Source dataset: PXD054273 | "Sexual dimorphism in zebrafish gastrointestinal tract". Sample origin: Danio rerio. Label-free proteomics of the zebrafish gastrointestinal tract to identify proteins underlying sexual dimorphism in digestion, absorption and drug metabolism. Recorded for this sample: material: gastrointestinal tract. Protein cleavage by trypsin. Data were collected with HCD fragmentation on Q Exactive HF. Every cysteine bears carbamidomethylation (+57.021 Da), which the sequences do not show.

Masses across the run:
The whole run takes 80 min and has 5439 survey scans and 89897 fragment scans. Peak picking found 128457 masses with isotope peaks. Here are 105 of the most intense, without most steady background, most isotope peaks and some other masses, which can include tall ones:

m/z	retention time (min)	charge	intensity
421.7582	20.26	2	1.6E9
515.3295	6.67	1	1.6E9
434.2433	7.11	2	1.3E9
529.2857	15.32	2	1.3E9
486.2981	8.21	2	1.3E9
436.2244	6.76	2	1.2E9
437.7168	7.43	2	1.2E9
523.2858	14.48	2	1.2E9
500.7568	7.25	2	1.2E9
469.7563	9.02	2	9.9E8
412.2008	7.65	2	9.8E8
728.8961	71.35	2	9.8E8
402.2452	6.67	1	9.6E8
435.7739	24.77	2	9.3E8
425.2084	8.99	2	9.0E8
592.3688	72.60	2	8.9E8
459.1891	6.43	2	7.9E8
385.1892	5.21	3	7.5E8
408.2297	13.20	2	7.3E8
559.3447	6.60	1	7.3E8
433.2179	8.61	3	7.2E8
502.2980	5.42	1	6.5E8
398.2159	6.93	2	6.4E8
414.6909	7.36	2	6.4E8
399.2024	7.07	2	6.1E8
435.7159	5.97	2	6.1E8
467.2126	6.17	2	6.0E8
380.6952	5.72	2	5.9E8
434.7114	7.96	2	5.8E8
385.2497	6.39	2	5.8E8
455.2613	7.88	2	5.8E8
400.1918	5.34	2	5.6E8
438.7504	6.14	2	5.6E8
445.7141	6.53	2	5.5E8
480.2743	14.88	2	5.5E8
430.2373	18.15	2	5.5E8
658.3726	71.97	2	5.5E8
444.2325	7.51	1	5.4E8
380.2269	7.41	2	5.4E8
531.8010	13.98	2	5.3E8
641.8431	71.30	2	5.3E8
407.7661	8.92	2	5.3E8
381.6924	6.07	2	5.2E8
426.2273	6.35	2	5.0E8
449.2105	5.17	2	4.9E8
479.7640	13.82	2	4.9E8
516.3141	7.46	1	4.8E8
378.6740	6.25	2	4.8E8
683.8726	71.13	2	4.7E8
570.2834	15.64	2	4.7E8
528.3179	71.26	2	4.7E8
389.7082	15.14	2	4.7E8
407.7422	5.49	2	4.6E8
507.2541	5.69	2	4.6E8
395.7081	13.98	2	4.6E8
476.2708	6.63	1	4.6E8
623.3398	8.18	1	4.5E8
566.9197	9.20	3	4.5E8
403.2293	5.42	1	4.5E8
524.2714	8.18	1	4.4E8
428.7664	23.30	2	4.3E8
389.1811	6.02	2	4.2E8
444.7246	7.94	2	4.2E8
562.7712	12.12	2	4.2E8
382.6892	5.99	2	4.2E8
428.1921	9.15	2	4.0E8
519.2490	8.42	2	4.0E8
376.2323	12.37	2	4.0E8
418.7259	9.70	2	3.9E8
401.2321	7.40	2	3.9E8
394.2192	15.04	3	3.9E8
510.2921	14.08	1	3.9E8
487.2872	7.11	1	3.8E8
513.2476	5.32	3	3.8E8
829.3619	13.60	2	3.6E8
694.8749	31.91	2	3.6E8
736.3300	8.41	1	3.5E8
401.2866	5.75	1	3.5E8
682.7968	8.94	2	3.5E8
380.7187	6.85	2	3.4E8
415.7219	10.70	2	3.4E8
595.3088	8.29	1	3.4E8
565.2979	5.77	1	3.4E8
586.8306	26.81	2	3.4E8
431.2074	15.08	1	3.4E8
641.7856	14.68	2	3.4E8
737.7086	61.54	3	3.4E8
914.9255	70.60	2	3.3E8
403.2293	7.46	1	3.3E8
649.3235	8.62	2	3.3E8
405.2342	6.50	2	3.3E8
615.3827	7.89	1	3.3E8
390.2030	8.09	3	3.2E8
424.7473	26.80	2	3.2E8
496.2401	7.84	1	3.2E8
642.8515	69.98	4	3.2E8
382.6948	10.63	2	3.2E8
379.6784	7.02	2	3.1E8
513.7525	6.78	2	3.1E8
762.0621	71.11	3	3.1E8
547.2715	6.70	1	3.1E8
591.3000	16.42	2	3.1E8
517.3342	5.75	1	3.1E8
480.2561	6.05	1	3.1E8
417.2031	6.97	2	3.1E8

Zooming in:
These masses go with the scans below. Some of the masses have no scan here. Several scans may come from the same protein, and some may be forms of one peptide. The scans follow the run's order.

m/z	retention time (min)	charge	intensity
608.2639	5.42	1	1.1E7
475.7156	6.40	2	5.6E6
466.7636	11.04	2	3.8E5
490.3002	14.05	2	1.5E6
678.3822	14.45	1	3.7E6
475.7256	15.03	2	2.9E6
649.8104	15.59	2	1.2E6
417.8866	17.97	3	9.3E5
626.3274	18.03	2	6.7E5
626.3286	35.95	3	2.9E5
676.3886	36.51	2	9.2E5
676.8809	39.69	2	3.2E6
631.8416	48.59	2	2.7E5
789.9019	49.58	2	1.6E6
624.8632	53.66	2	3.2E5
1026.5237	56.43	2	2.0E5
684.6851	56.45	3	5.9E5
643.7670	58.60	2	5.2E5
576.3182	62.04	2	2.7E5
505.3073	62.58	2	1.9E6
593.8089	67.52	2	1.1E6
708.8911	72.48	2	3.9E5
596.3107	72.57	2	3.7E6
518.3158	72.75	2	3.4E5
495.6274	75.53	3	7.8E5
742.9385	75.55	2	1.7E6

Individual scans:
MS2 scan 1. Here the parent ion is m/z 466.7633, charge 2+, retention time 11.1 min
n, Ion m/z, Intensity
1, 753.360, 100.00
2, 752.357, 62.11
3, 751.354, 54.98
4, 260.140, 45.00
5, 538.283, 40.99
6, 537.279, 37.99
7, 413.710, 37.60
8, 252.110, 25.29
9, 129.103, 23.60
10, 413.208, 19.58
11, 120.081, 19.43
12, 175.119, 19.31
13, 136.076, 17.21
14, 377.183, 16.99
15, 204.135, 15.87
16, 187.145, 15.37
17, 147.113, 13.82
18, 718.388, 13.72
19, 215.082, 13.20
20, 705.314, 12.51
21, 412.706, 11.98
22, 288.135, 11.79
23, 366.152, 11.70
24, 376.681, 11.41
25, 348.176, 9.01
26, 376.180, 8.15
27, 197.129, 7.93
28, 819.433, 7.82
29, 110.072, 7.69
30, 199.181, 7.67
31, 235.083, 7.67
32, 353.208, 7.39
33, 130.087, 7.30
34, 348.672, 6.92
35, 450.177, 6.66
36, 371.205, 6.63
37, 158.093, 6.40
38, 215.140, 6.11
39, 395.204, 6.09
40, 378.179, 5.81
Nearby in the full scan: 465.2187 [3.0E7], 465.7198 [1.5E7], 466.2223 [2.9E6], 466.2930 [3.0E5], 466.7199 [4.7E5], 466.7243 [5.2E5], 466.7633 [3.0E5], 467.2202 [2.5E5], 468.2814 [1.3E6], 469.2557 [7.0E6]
Peak labels:
y1 +K	147.113
y3 +HS	371.205
y6 +AYL	718.388
y7 +T	819.433
b2 +LT	215.140
y1-H2O	129.103
y1-NH3	130.087
b2-H2O	197.129
a2	187.145
immonium H	110.072
immonium Y	136.076
Sequence: LTAYLHSK [good]

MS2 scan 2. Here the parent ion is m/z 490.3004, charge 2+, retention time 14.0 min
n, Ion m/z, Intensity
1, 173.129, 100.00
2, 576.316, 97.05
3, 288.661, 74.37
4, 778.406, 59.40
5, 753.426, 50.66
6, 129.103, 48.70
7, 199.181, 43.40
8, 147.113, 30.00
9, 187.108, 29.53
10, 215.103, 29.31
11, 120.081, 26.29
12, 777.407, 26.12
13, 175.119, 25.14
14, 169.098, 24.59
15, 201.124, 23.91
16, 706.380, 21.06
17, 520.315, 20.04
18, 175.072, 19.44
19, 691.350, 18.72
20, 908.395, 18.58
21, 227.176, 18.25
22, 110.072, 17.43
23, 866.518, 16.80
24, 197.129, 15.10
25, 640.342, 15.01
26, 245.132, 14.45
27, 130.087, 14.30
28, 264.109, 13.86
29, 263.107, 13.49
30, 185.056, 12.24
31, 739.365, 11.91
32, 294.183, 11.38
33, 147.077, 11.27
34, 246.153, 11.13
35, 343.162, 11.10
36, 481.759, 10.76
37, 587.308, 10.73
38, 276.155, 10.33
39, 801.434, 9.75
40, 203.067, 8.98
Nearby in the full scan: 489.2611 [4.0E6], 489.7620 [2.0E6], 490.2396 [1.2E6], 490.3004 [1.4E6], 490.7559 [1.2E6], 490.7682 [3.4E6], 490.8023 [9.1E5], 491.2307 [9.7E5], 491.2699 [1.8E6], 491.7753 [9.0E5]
Peak labels:
y1 +K	147.113
y5	640.342
y6 +L	753.426
y7 +L	866.518
b2 +IL	227.176
y1-H2O	129.103
y1-NH3	130.087
a2	199.181
immonium H	110.072
Sequence: ILLQEHVK [firm]

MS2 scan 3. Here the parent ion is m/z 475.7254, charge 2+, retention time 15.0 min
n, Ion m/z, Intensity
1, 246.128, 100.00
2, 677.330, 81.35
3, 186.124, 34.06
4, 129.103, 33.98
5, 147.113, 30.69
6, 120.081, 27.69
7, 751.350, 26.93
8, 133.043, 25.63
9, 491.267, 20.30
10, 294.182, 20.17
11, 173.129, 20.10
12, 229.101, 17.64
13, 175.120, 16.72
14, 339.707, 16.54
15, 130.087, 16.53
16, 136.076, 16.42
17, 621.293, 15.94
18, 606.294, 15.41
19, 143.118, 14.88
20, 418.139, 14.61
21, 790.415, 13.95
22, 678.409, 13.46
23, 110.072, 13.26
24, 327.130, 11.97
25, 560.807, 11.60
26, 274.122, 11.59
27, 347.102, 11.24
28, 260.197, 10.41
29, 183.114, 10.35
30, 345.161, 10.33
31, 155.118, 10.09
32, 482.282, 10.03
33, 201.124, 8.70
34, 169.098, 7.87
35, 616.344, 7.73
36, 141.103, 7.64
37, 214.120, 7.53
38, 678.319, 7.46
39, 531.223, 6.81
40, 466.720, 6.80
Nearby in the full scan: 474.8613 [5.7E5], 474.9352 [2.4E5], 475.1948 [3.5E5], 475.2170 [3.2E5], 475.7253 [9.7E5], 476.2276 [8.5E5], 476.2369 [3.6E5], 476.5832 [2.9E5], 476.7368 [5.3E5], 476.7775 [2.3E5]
Peak labels:
y1 +K	147.113
y2 +I	260.197
y4 +CA	491.267
y5 +D	606.294
y6 +A	677.330
y7 +L	790.415
b2 +CL	274.122
b3 +A	345.161
y1-H2O	129.103
y1-NH3	130.087
a1	133.043
a2	246.128
p-H2O 2+	466.720
internal ADC	347.102
internal ADCA	418.139
Sequence: CLADCAIK [firm]

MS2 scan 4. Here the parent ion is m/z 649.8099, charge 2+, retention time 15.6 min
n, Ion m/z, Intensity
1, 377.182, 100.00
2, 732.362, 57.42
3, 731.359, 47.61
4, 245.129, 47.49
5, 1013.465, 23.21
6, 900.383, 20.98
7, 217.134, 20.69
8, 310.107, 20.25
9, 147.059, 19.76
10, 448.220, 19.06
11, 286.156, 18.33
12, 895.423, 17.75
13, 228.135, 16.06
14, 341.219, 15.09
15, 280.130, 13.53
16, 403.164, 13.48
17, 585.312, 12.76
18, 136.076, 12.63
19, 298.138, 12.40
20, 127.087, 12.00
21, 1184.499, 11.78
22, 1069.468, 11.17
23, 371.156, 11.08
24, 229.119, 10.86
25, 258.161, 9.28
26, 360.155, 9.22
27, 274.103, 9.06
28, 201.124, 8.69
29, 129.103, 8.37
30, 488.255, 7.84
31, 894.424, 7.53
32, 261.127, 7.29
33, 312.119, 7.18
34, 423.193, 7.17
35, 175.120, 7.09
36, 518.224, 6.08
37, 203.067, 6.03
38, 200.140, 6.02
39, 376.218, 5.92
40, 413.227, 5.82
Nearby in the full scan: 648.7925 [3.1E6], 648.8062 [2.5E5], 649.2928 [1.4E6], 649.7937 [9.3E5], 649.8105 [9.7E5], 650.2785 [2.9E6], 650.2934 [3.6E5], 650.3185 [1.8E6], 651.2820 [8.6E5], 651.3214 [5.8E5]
Peak labels:
y1 +R	175.120
y3 +HT	413.227
y7	900.383
y8 +I	1013.465
b2 +VW	286.156
a2	258.161
Sequence: VWINEEDHTR [fair]

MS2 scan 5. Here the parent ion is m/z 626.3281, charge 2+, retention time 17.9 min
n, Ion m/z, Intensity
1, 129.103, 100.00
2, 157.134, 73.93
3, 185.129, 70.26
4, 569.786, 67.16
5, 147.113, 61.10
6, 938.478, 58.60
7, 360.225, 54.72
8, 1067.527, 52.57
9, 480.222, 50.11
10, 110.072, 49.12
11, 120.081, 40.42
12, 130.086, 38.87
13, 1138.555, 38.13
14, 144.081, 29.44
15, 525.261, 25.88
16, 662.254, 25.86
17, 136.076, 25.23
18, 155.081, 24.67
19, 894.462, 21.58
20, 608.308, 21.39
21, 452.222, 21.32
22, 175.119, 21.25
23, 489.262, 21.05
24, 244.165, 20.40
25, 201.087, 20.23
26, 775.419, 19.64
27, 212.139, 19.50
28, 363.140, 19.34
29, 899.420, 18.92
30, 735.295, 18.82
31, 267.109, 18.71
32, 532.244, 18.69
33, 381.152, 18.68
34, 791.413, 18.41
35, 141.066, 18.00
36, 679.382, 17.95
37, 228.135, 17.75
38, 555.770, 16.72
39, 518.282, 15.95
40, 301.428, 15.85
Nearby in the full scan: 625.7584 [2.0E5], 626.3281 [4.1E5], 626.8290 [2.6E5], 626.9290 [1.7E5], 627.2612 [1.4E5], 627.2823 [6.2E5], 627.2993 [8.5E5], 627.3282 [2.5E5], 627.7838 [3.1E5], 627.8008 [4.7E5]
Peak labels:
y1 +K	147.113
y4 +ELE	518.282
y6 +EK	775.419
y7 +Y	938.478
y8 +E	1067.527
y9 +A	1138.555
y9 2+	569.786
b2 +IA	185.129
y1-H2O	129.103
y1-NH3	130.086
y8-H2O 2+	525.261
a2	157.134
internal AE	201.087
immonium Y	136.076
Sequence: IAEYEKELEK [good]

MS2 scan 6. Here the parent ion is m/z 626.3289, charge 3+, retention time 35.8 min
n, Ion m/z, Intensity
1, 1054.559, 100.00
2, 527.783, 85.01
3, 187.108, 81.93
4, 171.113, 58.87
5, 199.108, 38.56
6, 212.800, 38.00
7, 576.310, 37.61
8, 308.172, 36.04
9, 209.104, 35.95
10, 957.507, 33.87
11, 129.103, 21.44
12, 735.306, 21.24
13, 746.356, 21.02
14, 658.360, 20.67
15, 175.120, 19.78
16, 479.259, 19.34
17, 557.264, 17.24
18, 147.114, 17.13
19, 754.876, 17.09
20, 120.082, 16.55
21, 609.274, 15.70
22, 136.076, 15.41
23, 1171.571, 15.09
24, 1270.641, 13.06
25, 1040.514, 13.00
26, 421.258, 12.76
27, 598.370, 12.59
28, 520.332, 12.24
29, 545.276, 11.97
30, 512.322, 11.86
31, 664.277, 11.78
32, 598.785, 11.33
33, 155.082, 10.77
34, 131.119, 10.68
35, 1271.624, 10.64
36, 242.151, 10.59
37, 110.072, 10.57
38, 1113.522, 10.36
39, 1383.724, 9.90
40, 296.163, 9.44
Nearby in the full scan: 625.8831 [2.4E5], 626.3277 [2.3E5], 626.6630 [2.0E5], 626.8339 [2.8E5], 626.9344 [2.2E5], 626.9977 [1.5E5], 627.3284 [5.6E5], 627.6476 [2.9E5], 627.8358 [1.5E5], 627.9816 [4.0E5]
Peak labels:
y2 +PA	187.108
b2 +AH	209.104
b3 +V	308.172
b4 +I	421.258
b5 +V	520.332
immonium H	110.072
Sequence: AHVIVMAATNRPNSIDPA [good]

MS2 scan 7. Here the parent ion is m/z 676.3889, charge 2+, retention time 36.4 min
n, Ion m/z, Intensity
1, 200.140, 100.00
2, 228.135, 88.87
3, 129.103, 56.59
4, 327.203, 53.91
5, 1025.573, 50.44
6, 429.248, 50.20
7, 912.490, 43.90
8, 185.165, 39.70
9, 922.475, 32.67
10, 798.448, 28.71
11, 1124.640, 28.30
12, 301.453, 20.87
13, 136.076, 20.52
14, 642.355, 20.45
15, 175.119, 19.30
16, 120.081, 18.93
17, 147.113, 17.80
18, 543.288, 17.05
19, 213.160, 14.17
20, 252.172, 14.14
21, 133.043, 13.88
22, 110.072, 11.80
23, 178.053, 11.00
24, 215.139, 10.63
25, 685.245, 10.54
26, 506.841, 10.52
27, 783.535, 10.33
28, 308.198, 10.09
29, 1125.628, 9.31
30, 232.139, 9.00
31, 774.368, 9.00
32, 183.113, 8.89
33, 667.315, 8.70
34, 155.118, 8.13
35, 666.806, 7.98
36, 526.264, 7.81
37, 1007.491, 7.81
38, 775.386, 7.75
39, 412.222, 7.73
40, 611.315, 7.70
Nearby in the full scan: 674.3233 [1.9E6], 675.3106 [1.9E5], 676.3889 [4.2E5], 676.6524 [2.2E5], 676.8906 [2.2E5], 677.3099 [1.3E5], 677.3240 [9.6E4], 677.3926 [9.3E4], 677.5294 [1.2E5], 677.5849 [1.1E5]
Peak labels:
y1 +K	147.113
y4 +PNA	429.248
y5 +N	543.288
y6 +V	642.355
y8 +GV	798.448
y9 +N	912.490
y10 +I	1025.573
y11 +V	1124.640
b2 +NI	228.135
b3 +V	327.203
y1-H2O	129.103
y4-NH3	412.222
y5-NH3	526.264
a2	200.140
internal IV-CO	185.165
internal IV	213.160
Sequence: NIVINGVVNPNAK [firm]

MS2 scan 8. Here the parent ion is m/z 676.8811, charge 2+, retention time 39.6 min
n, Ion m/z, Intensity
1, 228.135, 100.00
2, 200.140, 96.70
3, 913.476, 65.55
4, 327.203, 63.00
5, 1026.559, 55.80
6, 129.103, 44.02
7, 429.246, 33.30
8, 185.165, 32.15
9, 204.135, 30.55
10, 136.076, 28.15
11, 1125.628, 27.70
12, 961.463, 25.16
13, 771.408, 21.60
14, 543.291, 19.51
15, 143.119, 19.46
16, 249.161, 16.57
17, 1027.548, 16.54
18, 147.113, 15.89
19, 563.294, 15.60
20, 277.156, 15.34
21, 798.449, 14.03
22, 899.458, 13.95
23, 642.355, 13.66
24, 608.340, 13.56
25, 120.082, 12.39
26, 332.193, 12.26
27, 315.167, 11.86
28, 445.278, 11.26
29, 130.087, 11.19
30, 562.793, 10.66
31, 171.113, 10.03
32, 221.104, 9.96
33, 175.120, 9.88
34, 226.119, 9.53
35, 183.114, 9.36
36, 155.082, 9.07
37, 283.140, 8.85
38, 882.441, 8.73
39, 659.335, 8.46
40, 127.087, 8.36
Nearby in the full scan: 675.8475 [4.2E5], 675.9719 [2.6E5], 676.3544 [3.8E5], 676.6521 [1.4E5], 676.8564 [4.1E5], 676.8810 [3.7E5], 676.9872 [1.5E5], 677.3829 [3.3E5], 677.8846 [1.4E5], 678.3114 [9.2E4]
Compared with scan 7, this peptide measures about 0.98 Da heavier. The peaks in common include scan 7's b2, b3, y1, y4, y5, y6 and y8. Shifted by that mass: that scan's y9 to 913.476, y10 to 1026.559, y11 to 1125.628.
Peak labels:
y1 +K	147.113
y3 +NA	332.193
y4 +P	429.246
y5 +N	543.291
y6 +V	642.355
y8 +GV	798.449
y9 +N[Deamidated]	913.476
y10 +I	1026.559
y11 +V	1125.628
b2 +NI	228.135
b3 +V	327.203
y1-H2O	129.103
y1-NH3	130.087
y3-NH3	315.167
a2	200.140
internal PNA	283.140
Sequence: NIVIN[Deamidated]GVVNPNAK [firm]

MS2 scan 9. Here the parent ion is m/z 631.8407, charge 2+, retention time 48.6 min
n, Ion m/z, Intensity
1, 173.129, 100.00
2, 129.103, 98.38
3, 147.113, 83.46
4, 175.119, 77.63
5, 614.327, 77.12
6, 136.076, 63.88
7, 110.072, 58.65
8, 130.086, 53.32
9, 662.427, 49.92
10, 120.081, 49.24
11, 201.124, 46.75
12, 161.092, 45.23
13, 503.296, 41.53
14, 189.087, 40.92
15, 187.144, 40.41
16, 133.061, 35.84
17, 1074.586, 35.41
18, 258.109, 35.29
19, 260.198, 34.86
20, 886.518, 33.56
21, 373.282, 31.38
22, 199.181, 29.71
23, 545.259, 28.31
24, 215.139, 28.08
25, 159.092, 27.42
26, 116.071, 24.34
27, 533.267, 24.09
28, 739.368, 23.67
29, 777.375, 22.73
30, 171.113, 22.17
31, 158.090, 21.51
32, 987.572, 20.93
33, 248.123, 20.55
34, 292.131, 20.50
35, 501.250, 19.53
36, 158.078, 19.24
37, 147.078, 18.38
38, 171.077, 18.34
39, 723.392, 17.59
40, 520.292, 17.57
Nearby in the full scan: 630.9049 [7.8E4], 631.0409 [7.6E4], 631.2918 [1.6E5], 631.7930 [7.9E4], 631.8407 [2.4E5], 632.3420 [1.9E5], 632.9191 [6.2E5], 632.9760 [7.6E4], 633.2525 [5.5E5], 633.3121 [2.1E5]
Peak labels:
y1 +K	147.113
y2 +I	260.198
y3 +L	373.282
y7	886.518
y8 +T	987.572
y9 +S	1074.586
b2 +TS	189.087
y1-H2O	129.103
y1-NH3	130.086
b2-H2O	171.077
b3-H2O	258.109
a2	161.092
a3	248.123
immonium W	159.092
Sequence: TSSTNNWVLIK [firm]

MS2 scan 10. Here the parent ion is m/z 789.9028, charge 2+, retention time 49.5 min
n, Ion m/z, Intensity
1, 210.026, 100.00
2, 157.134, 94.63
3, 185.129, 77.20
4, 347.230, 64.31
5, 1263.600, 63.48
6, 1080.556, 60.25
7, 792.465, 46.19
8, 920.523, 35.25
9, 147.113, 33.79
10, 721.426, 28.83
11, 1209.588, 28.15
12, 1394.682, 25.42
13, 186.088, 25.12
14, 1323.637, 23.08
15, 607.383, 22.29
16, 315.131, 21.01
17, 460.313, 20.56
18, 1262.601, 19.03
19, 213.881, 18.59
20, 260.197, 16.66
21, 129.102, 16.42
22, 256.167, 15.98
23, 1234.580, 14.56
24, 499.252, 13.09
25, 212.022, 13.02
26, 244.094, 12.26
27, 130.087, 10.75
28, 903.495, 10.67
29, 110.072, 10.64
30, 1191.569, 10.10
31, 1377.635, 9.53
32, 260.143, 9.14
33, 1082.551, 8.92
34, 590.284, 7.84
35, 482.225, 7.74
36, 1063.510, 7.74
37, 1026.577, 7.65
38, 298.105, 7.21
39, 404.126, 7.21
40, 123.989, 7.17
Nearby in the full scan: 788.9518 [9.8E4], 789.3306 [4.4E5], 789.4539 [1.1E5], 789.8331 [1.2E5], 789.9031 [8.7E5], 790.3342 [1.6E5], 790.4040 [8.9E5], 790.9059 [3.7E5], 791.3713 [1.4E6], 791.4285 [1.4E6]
Peak labels:
y1 +K	147.113
y2 +I	260.197
y3 +S	347.230
y4 +I	460.313
y5 +F	607.383
y6 +N	721.426
y7 +A	792.465
y8 +Q	920.523
y9 +C	1080.556
y10 +E	1209.588
y11 +N	1323.637
y12 +A	1394.682
b2 +AI	185.129
b3 +A	256.167
b5 +NE	499.252
y1-H2O	129.102
y1-NH3	130.087
y8-NH3	903.495
b5-NH3	482.225
a2	157.134
internal AN	186.088
internal NE	244.094
internal ANE	315.131
internal NEC	404.126
Sequence: AIANECQANFISIK [firm]

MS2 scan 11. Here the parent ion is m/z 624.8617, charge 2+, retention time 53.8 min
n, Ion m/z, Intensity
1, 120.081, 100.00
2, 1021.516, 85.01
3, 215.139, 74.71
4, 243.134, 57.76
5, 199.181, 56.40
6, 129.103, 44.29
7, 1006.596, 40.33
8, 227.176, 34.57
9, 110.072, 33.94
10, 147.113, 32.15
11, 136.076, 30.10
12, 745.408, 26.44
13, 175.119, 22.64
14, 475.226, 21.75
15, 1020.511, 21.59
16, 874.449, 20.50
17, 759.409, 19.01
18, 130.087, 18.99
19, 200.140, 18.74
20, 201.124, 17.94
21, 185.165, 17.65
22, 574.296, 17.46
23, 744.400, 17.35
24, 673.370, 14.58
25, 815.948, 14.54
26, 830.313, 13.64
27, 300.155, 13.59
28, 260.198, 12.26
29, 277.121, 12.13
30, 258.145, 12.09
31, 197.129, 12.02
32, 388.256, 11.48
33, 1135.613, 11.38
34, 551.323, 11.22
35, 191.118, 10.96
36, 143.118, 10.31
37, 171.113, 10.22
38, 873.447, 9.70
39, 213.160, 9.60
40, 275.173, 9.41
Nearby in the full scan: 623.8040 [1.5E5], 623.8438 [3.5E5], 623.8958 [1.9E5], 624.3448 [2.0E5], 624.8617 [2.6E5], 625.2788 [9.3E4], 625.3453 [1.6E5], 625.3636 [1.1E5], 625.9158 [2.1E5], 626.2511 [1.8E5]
Peak labels:
y1 +K	147.113
y2 +Q	275.173
y3 +I	388.256
y4 +Y	551.323
y9	1006.596
b2 +IE	243.134
b3 +G	300.155
y1-H2O	129.103
y1-NH3	130.087
y2-NH3	258.145
a2	215.139
immonium Y	136.076
Sequence: IEGATLLYIQK [firm]
Likely interfering peptide: IIFEAVVGNER (2+, m/z 623.84): y1 175.119, b2 227.176, y4 475.226, y5 574.296, y7 744.400, y8 873.447, y9 1020.511

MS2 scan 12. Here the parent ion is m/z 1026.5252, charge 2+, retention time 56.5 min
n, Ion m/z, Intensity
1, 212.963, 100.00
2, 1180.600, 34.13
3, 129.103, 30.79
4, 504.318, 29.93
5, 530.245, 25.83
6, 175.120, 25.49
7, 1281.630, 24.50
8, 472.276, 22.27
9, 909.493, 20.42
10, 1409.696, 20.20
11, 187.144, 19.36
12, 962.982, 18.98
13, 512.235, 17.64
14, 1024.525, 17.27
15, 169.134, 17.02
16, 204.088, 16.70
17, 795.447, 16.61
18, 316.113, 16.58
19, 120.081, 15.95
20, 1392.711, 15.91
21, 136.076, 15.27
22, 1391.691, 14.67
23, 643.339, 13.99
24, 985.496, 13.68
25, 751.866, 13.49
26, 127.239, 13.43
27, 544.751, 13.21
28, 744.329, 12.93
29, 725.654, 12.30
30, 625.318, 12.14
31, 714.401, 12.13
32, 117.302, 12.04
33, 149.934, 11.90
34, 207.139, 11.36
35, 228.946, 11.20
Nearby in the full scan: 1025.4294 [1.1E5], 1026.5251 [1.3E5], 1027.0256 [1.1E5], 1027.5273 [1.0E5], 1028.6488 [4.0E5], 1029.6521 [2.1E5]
Peak labels:
y4	504.318
y7 +PGH	795.447
y8 +N	909.493
y9 +D	1024.525
y11 +GV	1180.600
y13 +QT	1409.696
b5	530.245
b6 +I	643.339
y1-H2O	129.103
y13-H2O	1391.691
y13-NH3	1392.711
b5-H2O	512.235
b6-H2O	625.318
a2	187.144
internal DEA	316.113
immonium F	120.081
Sequence: TLDEAIQTGVDNPGHPFIK [good]

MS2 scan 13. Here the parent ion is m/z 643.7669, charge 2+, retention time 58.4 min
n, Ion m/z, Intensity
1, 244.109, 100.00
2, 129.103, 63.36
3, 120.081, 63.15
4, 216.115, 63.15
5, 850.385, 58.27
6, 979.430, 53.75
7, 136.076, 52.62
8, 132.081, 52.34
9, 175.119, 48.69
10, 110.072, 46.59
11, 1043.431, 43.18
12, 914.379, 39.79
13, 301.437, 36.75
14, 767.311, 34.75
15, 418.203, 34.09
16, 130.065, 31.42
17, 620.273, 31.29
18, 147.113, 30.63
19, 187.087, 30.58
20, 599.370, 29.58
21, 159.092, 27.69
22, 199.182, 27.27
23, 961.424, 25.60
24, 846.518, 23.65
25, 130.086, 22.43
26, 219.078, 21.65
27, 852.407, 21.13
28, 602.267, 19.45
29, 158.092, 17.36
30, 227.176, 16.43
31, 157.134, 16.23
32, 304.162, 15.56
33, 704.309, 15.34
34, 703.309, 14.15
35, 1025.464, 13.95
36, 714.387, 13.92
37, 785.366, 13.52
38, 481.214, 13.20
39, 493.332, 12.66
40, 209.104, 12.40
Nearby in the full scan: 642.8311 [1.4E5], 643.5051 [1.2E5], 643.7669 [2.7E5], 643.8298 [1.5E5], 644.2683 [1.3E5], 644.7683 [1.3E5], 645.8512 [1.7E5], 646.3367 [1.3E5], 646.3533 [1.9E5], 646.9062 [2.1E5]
Peak labels:
y1 +R	175.119
y2 +E	304.162
y3 +N	418.203
y4 +W[Oxidation]	620.273
y5 +M[Oxidation]	767.311
y6 +F	914.379
y7 +E	1043.431
b2 +GW	244.109
y1-NH3	158.092
y4-H2O	602.267
y6-CH4SO	850.385
y7-CH4SO	979.430
a2	216.115
immonium F	120.081
immonium W	159.092
Sequence: GWEFM[Oxidation]W[Oxidation]NER [good]

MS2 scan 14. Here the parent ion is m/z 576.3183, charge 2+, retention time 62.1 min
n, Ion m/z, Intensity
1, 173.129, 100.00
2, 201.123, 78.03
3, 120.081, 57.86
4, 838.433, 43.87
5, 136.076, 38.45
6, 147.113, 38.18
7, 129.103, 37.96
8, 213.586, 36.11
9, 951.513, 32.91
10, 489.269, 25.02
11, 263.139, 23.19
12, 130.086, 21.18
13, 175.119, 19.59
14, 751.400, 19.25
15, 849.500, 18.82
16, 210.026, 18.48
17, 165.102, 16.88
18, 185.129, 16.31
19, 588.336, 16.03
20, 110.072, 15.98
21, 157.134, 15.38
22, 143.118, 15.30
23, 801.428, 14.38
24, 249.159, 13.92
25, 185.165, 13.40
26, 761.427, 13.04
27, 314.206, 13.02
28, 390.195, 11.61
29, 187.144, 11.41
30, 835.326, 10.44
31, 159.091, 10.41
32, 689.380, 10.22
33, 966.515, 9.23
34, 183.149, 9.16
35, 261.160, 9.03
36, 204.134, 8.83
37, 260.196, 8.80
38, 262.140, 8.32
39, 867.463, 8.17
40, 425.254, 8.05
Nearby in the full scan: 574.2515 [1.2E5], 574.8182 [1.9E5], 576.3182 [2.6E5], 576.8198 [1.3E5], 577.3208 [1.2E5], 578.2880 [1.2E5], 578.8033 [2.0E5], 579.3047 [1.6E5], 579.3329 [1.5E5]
Peak labels:
y1 +K	147.113
y2 +D	262.140
y3 +Q	390.195
y4 +V	489.269
y5 +V	588.336
y6 +Y	751.400
y7 +S	838.433
y8 +L	951.513
b2 +SL	201.123
b3 +L	314.206
y1-H2O	129.103
y1-NH3	130.086
a2	173.129
internal YV	263.139
immonium Y	136.076
Sequence: SLLSYVVQDK [firm]

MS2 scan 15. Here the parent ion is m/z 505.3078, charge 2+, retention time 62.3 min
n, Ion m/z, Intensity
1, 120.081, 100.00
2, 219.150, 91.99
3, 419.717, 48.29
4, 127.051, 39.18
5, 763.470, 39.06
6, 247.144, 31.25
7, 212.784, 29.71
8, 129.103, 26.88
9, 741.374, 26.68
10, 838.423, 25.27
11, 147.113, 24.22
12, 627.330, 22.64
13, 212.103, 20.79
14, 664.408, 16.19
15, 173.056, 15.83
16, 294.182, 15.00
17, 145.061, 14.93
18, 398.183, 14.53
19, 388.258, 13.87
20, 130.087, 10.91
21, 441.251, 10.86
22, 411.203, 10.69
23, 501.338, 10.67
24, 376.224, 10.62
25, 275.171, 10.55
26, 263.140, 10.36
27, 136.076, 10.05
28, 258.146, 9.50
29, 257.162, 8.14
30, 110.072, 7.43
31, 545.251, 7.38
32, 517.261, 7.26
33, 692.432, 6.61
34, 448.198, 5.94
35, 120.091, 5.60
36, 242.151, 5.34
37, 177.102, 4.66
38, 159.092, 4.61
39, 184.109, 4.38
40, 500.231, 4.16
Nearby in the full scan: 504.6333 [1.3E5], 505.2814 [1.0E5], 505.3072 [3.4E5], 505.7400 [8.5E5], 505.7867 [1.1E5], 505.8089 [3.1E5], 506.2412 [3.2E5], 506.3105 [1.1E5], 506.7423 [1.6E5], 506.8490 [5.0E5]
Peak labels:
y1 +K	147.113
y2 +Q	275.171
y3 +L	388.258
y4 +L	501.338
y5 +Y	664.408
y6 +V	763.470
b2 +FV	247.144
y1-H2O	129.103
y1-NH3	130.087
y2-H2O	257.162
y2-NH3	258.146
a2	219.150
internal LQ	242.151
internal VY	263.140
internal VYL	376.224
immonium F	120.081
immonium Y	136.076
Sequence: FVVYLLQK [firm]
Likely interfering peptide: GDPNWFFK (2+, m/z 505.74): b2 173.056, y2 294.182, y3 441.251, y4 627.330, y5 741.374, y6 838.423

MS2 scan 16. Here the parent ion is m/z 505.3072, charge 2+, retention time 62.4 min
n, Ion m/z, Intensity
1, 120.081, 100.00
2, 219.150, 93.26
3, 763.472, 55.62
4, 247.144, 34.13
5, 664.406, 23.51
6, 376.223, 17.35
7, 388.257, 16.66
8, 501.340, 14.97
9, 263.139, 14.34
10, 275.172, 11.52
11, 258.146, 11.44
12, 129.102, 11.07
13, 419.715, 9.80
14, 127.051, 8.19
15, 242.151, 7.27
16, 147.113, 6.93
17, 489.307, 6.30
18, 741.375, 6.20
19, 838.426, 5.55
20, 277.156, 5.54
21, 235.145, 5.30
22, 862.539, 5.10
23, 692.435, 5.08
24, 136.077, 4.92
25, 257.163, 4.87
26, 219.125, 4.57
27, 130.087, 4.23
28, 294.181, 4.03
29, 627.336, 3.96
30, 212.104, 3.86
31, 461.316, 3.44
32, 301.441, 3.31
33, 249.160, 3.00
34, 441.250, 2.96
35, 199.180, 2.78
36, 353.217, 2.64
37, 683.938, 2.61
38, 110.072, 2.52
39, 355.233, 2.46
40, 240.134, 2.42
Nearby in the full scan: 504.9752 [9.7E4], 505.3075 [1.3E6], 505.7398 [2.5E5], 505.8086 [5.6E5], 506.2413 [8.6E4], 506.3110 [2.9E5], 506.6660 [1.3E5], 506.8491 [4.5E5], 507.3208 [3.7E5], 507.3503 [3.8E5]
The same precursor as scan 15 and at about the same time. The peaks in common include that scan's b2, y1, y2, y3, y4, y5 and y6.
Peak labels:
y1 +K	147.113
y2 +Q	275.172
y3 +L	388.257
y4 +L	501.340
y5 +Y	664.406
y6 +V	763.472
y7 +V	862.539
b2 +FV	247.144
y1-H2O	129.102
y1-NH3	130.087
y2-H2O	257.163
y2-NH3	258.146
a2	219.150
internal VY-CO	235.145
internal LQ	242.151
internal YL-CO	249.160
internal VY	263.139
internal YL	277.156
internal LLQ	355.233
internal VYL	376.223
internal VYLL	489.307
immonium F	120.081
immonium Y	136.077
Sequence: FVVYLLQK [firm]

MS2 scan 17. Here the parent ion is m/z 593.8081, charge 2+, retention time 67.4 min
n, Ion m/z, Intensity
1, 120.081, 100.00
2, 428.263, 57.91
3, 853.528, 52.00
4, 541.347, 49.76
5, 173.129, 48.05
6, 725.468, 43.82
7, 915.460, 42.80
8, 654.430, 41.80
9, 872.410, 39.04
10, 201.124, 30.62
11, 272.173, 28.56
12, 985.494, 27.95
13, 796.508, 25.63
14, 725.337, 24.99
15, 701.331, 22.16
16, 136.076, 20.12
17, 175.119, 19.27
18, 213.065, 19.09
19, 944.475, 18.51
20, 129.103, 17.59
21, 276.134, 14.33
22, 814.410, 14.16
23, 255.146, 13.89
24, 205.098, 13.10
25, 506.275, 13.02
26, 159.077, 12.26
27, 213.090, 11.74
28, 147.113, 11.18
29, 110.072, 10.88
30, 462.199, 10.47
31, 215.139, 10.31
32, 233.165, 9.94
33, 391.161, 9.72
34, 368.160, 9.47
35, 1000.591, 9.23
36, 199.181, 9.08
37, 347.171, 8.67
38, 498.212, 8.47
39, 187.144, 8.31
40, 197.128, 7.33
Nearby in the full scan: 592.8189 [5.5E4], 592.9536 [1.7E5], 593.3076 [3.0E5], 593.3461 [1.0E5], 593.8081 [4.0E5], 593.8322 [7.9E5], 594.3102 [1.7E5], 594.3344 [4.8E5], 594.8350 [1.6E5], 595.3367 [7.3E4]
Peak labels:
y1 +R	175.119
y3 +CY	498.212
y5 +NL	725.337
y6 +F	872.410
y7 +I	985.494
b2 +SI	201.124
a2	173.129
immonium F	120.081
immonium Y	136.076
Sequence: SIIFNLCYR with an M+1 precursor [firm]

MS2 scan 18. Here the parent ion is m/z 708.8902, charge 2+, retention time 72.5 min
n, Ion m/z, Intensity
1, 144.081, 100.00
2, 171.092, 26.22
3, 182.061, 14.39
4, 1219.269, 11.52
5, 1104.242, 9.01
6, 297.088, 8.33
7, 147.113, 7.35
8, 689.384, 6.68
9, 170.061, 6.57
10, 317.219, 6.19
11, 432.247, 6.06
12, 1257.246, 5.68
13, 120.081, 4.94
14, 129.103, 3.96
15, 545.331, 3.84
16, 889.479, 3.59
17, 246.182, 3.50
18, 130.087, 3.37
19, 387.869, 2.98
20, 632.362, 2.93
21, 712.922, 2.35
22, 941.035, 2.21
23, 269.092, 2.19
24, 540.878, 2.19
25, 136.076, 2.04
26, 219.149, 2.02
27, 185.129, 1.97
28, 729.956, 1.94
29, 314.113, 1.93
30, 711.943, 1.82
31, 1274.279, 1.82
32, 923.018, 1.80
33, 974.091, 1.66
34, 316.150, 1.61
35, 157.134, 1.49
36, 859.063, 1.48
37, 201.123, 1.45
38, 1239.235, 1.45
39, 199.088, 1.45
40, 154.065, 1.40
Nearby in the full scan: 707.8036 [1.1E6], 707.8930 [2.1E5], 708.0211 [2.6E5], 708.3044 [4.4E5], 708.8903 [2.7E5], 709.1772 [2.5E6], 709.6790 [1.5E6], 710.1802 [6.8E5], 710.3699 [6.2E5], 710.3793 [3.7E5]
Peak labels:
y1 +K	147.113
y7	889.479
b2 +LA	185.129
y1-H2O	129.103
y1-NH3	130.087
a2	157.134
Sequence: LAETLWEQVLSK [fair]

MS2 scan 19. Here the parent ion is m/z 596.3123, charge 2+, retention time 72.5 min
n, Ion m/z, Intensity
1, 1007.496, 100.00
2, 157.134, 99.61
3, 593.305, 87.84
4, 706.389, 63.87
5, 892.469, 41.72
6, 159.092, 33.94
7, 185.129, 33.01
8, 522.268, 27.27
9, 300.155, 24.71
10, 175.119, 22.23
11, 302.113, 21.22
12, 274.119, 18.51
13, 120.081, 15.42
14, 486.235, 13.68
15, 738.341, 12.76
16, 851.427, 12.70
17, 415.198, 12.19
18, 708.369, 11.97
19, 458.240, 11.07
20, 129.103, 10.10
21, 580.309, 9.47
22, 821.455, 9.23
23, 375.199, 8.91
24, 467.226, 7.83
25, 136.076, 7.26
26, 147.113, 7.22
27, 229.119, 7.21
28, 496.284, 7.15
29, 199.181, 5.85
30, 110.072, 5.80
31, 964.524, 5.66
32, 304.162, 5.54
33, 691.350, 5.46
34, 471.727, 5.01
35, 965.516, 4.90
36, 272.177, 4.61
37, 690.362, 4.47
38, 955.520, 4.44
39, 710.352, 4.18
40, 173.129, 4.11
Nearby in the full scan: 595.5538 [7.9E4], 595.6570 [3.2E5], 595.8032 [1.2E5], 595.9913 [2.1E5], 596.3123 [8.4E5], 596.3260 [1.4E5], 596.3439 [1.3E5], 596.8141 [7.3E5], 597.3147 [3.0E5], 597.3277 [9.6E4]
Peak labels:
y1 +R	175.119
y2 +E	304.162
y3 +A	375.199
y4 +F	522.268
y5 +A	593.305
y6 +L	706.389
y7 +W	892.469
y8 +D	1007.496
b2 +AI	185.129
b3 +D	300.155
b4 +W	486.235
a2	157.134
a4	458.240
internal ID	229.119
internal DW-CO	274.119
internal DW	302.113
internal IDW	415.198
immonium F	120.081
immonium W	159.092
Sequence: AIDWLAFAER [firm]

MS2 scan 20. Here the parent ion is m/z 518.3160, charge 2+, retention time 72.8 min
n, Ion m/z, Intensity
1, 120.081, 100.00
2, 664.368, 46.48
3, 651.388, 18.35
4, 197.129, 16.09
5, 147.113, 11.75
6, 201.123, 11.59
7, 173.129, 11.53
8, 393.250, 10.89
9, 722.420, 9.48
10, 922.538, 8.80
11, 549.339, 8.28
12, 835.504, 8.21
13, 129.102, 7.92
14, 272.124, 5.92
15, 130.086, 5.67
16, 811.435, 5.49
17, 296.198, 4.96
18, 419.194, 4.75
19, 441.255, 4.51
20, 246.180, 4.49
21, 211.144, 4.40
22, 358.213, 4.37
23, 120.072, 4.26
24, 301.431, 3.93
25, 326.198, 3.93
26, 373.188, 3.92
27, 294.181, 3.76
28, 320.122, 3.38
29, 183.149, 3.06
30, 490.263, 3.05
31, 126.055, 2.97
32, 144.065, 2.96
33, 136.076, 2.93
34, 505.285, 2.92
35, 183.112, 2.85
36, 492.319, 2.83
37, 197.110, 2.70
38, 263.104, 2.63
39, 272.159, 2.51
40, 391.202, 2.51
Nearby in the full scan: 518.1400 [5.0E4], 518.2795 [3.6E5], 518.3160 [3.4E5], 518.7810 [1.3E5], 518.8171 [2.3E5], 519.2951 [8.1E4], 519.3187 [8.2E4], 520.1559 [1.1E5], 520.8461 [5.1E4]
Peak labels:
y1 +K	147.113
y2 +F	294.181
y3 +F	441.255
y5 +PL	651.388
y5 2+	326.198
y6 +A	722.420
y7 +L	835.504
y8 +S	922.538
b2 +LS	201.123
y1-H2O	129.102
y1-NH3	130.086
b2-H2O	183.112
b3-H2O	296.198
a2	173.129
internal PL-CO	183.149
internal PL	211.144
internal SLA	272.159
internal PLF	358.213
internal PLFF	505.285
immonium F	120.081
Sequence: LSLAPLFFK [firm]

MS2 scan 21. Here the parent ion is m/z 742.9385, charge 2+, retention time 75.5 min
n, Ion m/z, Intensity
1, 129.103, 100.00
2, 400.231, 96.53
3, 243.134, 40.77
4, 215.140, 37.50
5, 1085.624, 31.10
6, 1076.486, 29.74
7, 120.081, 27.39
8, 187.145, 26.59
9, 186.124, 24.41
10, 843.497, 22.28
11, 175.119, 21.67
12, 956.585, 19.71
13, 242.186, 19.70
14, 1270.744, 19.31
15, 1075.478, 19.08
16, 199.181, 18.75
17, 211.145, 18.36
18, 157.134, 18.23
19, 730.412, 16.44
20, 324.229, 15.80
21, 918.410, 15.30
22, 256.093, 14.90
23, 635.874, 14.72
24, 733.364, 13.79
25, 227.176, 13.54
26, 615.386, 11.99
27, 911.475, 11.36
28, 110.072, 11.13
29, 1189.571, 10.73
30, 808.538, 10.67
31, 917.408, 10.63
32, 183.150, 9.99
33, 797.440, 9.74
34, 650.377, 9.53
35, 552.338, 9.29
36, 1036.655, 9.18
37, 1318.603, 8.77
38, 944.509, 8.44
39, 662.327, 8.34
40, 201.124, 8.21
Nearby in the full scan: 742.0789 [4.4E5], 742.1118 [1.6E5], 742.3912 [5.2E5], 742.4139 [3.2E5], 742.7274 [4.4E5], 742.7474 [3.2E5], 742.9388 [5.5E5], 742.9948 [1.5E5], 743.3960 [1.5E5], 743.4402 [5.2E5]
Peak labels:
y2 +PV	215.140
b9	843.497
b10 +L	956.585
b11 +E	1085.624
b13 +GK	1270.744
b13 2+	635.874
Sequence: LGGSKIVTSLEGKPV [good]

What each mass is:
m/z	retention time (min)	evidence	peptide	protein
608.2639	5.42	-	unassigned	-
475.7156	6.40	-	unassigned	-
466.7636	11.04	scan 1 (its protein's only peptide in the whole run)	LTAYLHSK	gpn1 (rests on one peptide)
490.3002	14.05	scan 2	ILLQEHVK	atl2
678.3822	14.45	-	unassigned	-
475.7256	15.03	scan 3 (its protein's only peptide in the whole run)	CLADCAIK	micos10 (rests on one peptide)
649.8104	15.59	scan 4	VWINEEDHTR (uncertain)	ckmt1, if the peptide is right
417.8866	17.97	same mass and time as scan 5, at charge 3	IAEYEKELEK	atp5pd
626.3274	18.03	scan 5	IAEYEKELEK	atp5pd
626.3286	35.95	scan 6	AHVIVMAATNRPNSIDPA	vcp
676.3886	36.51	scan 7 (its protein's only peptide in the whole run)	NIVINGVVNPNAK	lgals9l1 (rests on one peptide)
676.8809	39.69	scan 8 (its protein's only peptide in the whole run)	NIVIN[Deamidated]GVVNPNAK	lgals9l1 (rests on one peptide)
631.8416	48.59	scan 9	TSSTNNWVLIK	ap3d1
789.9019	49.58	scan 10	AIANECQANFISIK	vcp
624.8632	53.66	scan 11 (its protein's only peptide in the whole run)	IEGATLLYIQK	exoc8 (rests on one peptide)
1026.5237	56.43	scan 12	TLDEAIQTGVDNPGHPFIK	ckmt1
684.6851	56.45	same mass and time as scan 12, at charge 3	TLDEAIQTGVDNPGHPFIK	ckmt1
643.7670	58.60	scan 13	GWEFM[Oxidation]W[Oxidation]NER	ckmt1
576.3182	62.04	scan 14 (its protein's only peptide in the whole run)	SLLSYVVQDK	prorp (rests on one peptide)
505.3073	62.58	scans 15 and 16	FVVYLLQK	gdpd3b
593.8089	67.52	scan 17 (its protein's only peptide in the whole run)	SIIFNLCYR with an M+1 precursor	lgals9l1 (rests on one peptide)
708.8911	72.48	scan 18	LAETLWEQVLSK (uncertain)	a variant or close relative of atl2, if the peptide is right
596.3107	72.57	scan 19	AIDWLAFAER	atp5pd
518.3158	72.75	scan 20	LSLAPLFFK	ap3d1
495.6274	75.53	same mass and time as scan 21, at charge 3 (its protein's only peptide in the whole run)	LGGSKIVTSLEGKPV	cfl1l (rests on one peptide)
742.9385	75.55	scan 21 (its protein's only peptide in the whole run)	LGGSKIVTSLEGKPV	cfl1l (rests on one peptide)

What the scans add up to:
- Scans 5 and 19: 2 peptides of ATP synthase subunit d, mitochondrial (atp5pd, Q6PC77). These scans cover residues 10-19 and 112-121 of its 161 residues.
- Scans 6 and 10: 2 peptides of Transitional endoplasmic reticulum ATPase (vcp, Q7ZU99). These scans cover residues 339-356 and 530-543 of its 806 residues.
- Scans 7, 8 and 17: 2 peptides of Galectin (lgals9l1, Q6PBV2). These scans cover residues 197-218 of its 310 residues.
- Scans 9 and 20: 2 peptides of AP-3 complex subunit delta-1 (ap3d1, A0A8M3AM99). These scans cover residues 219-227 and 230-240 of its 1262 residues.
- Scans 12 and 13: 2 peptides of Creatine kinase U-type, mitochondrial (ckmt1, Q7ZUN7). These scans cover residues 86-104 and 302-310 of its 417 residues. Scan 4 may belong here too.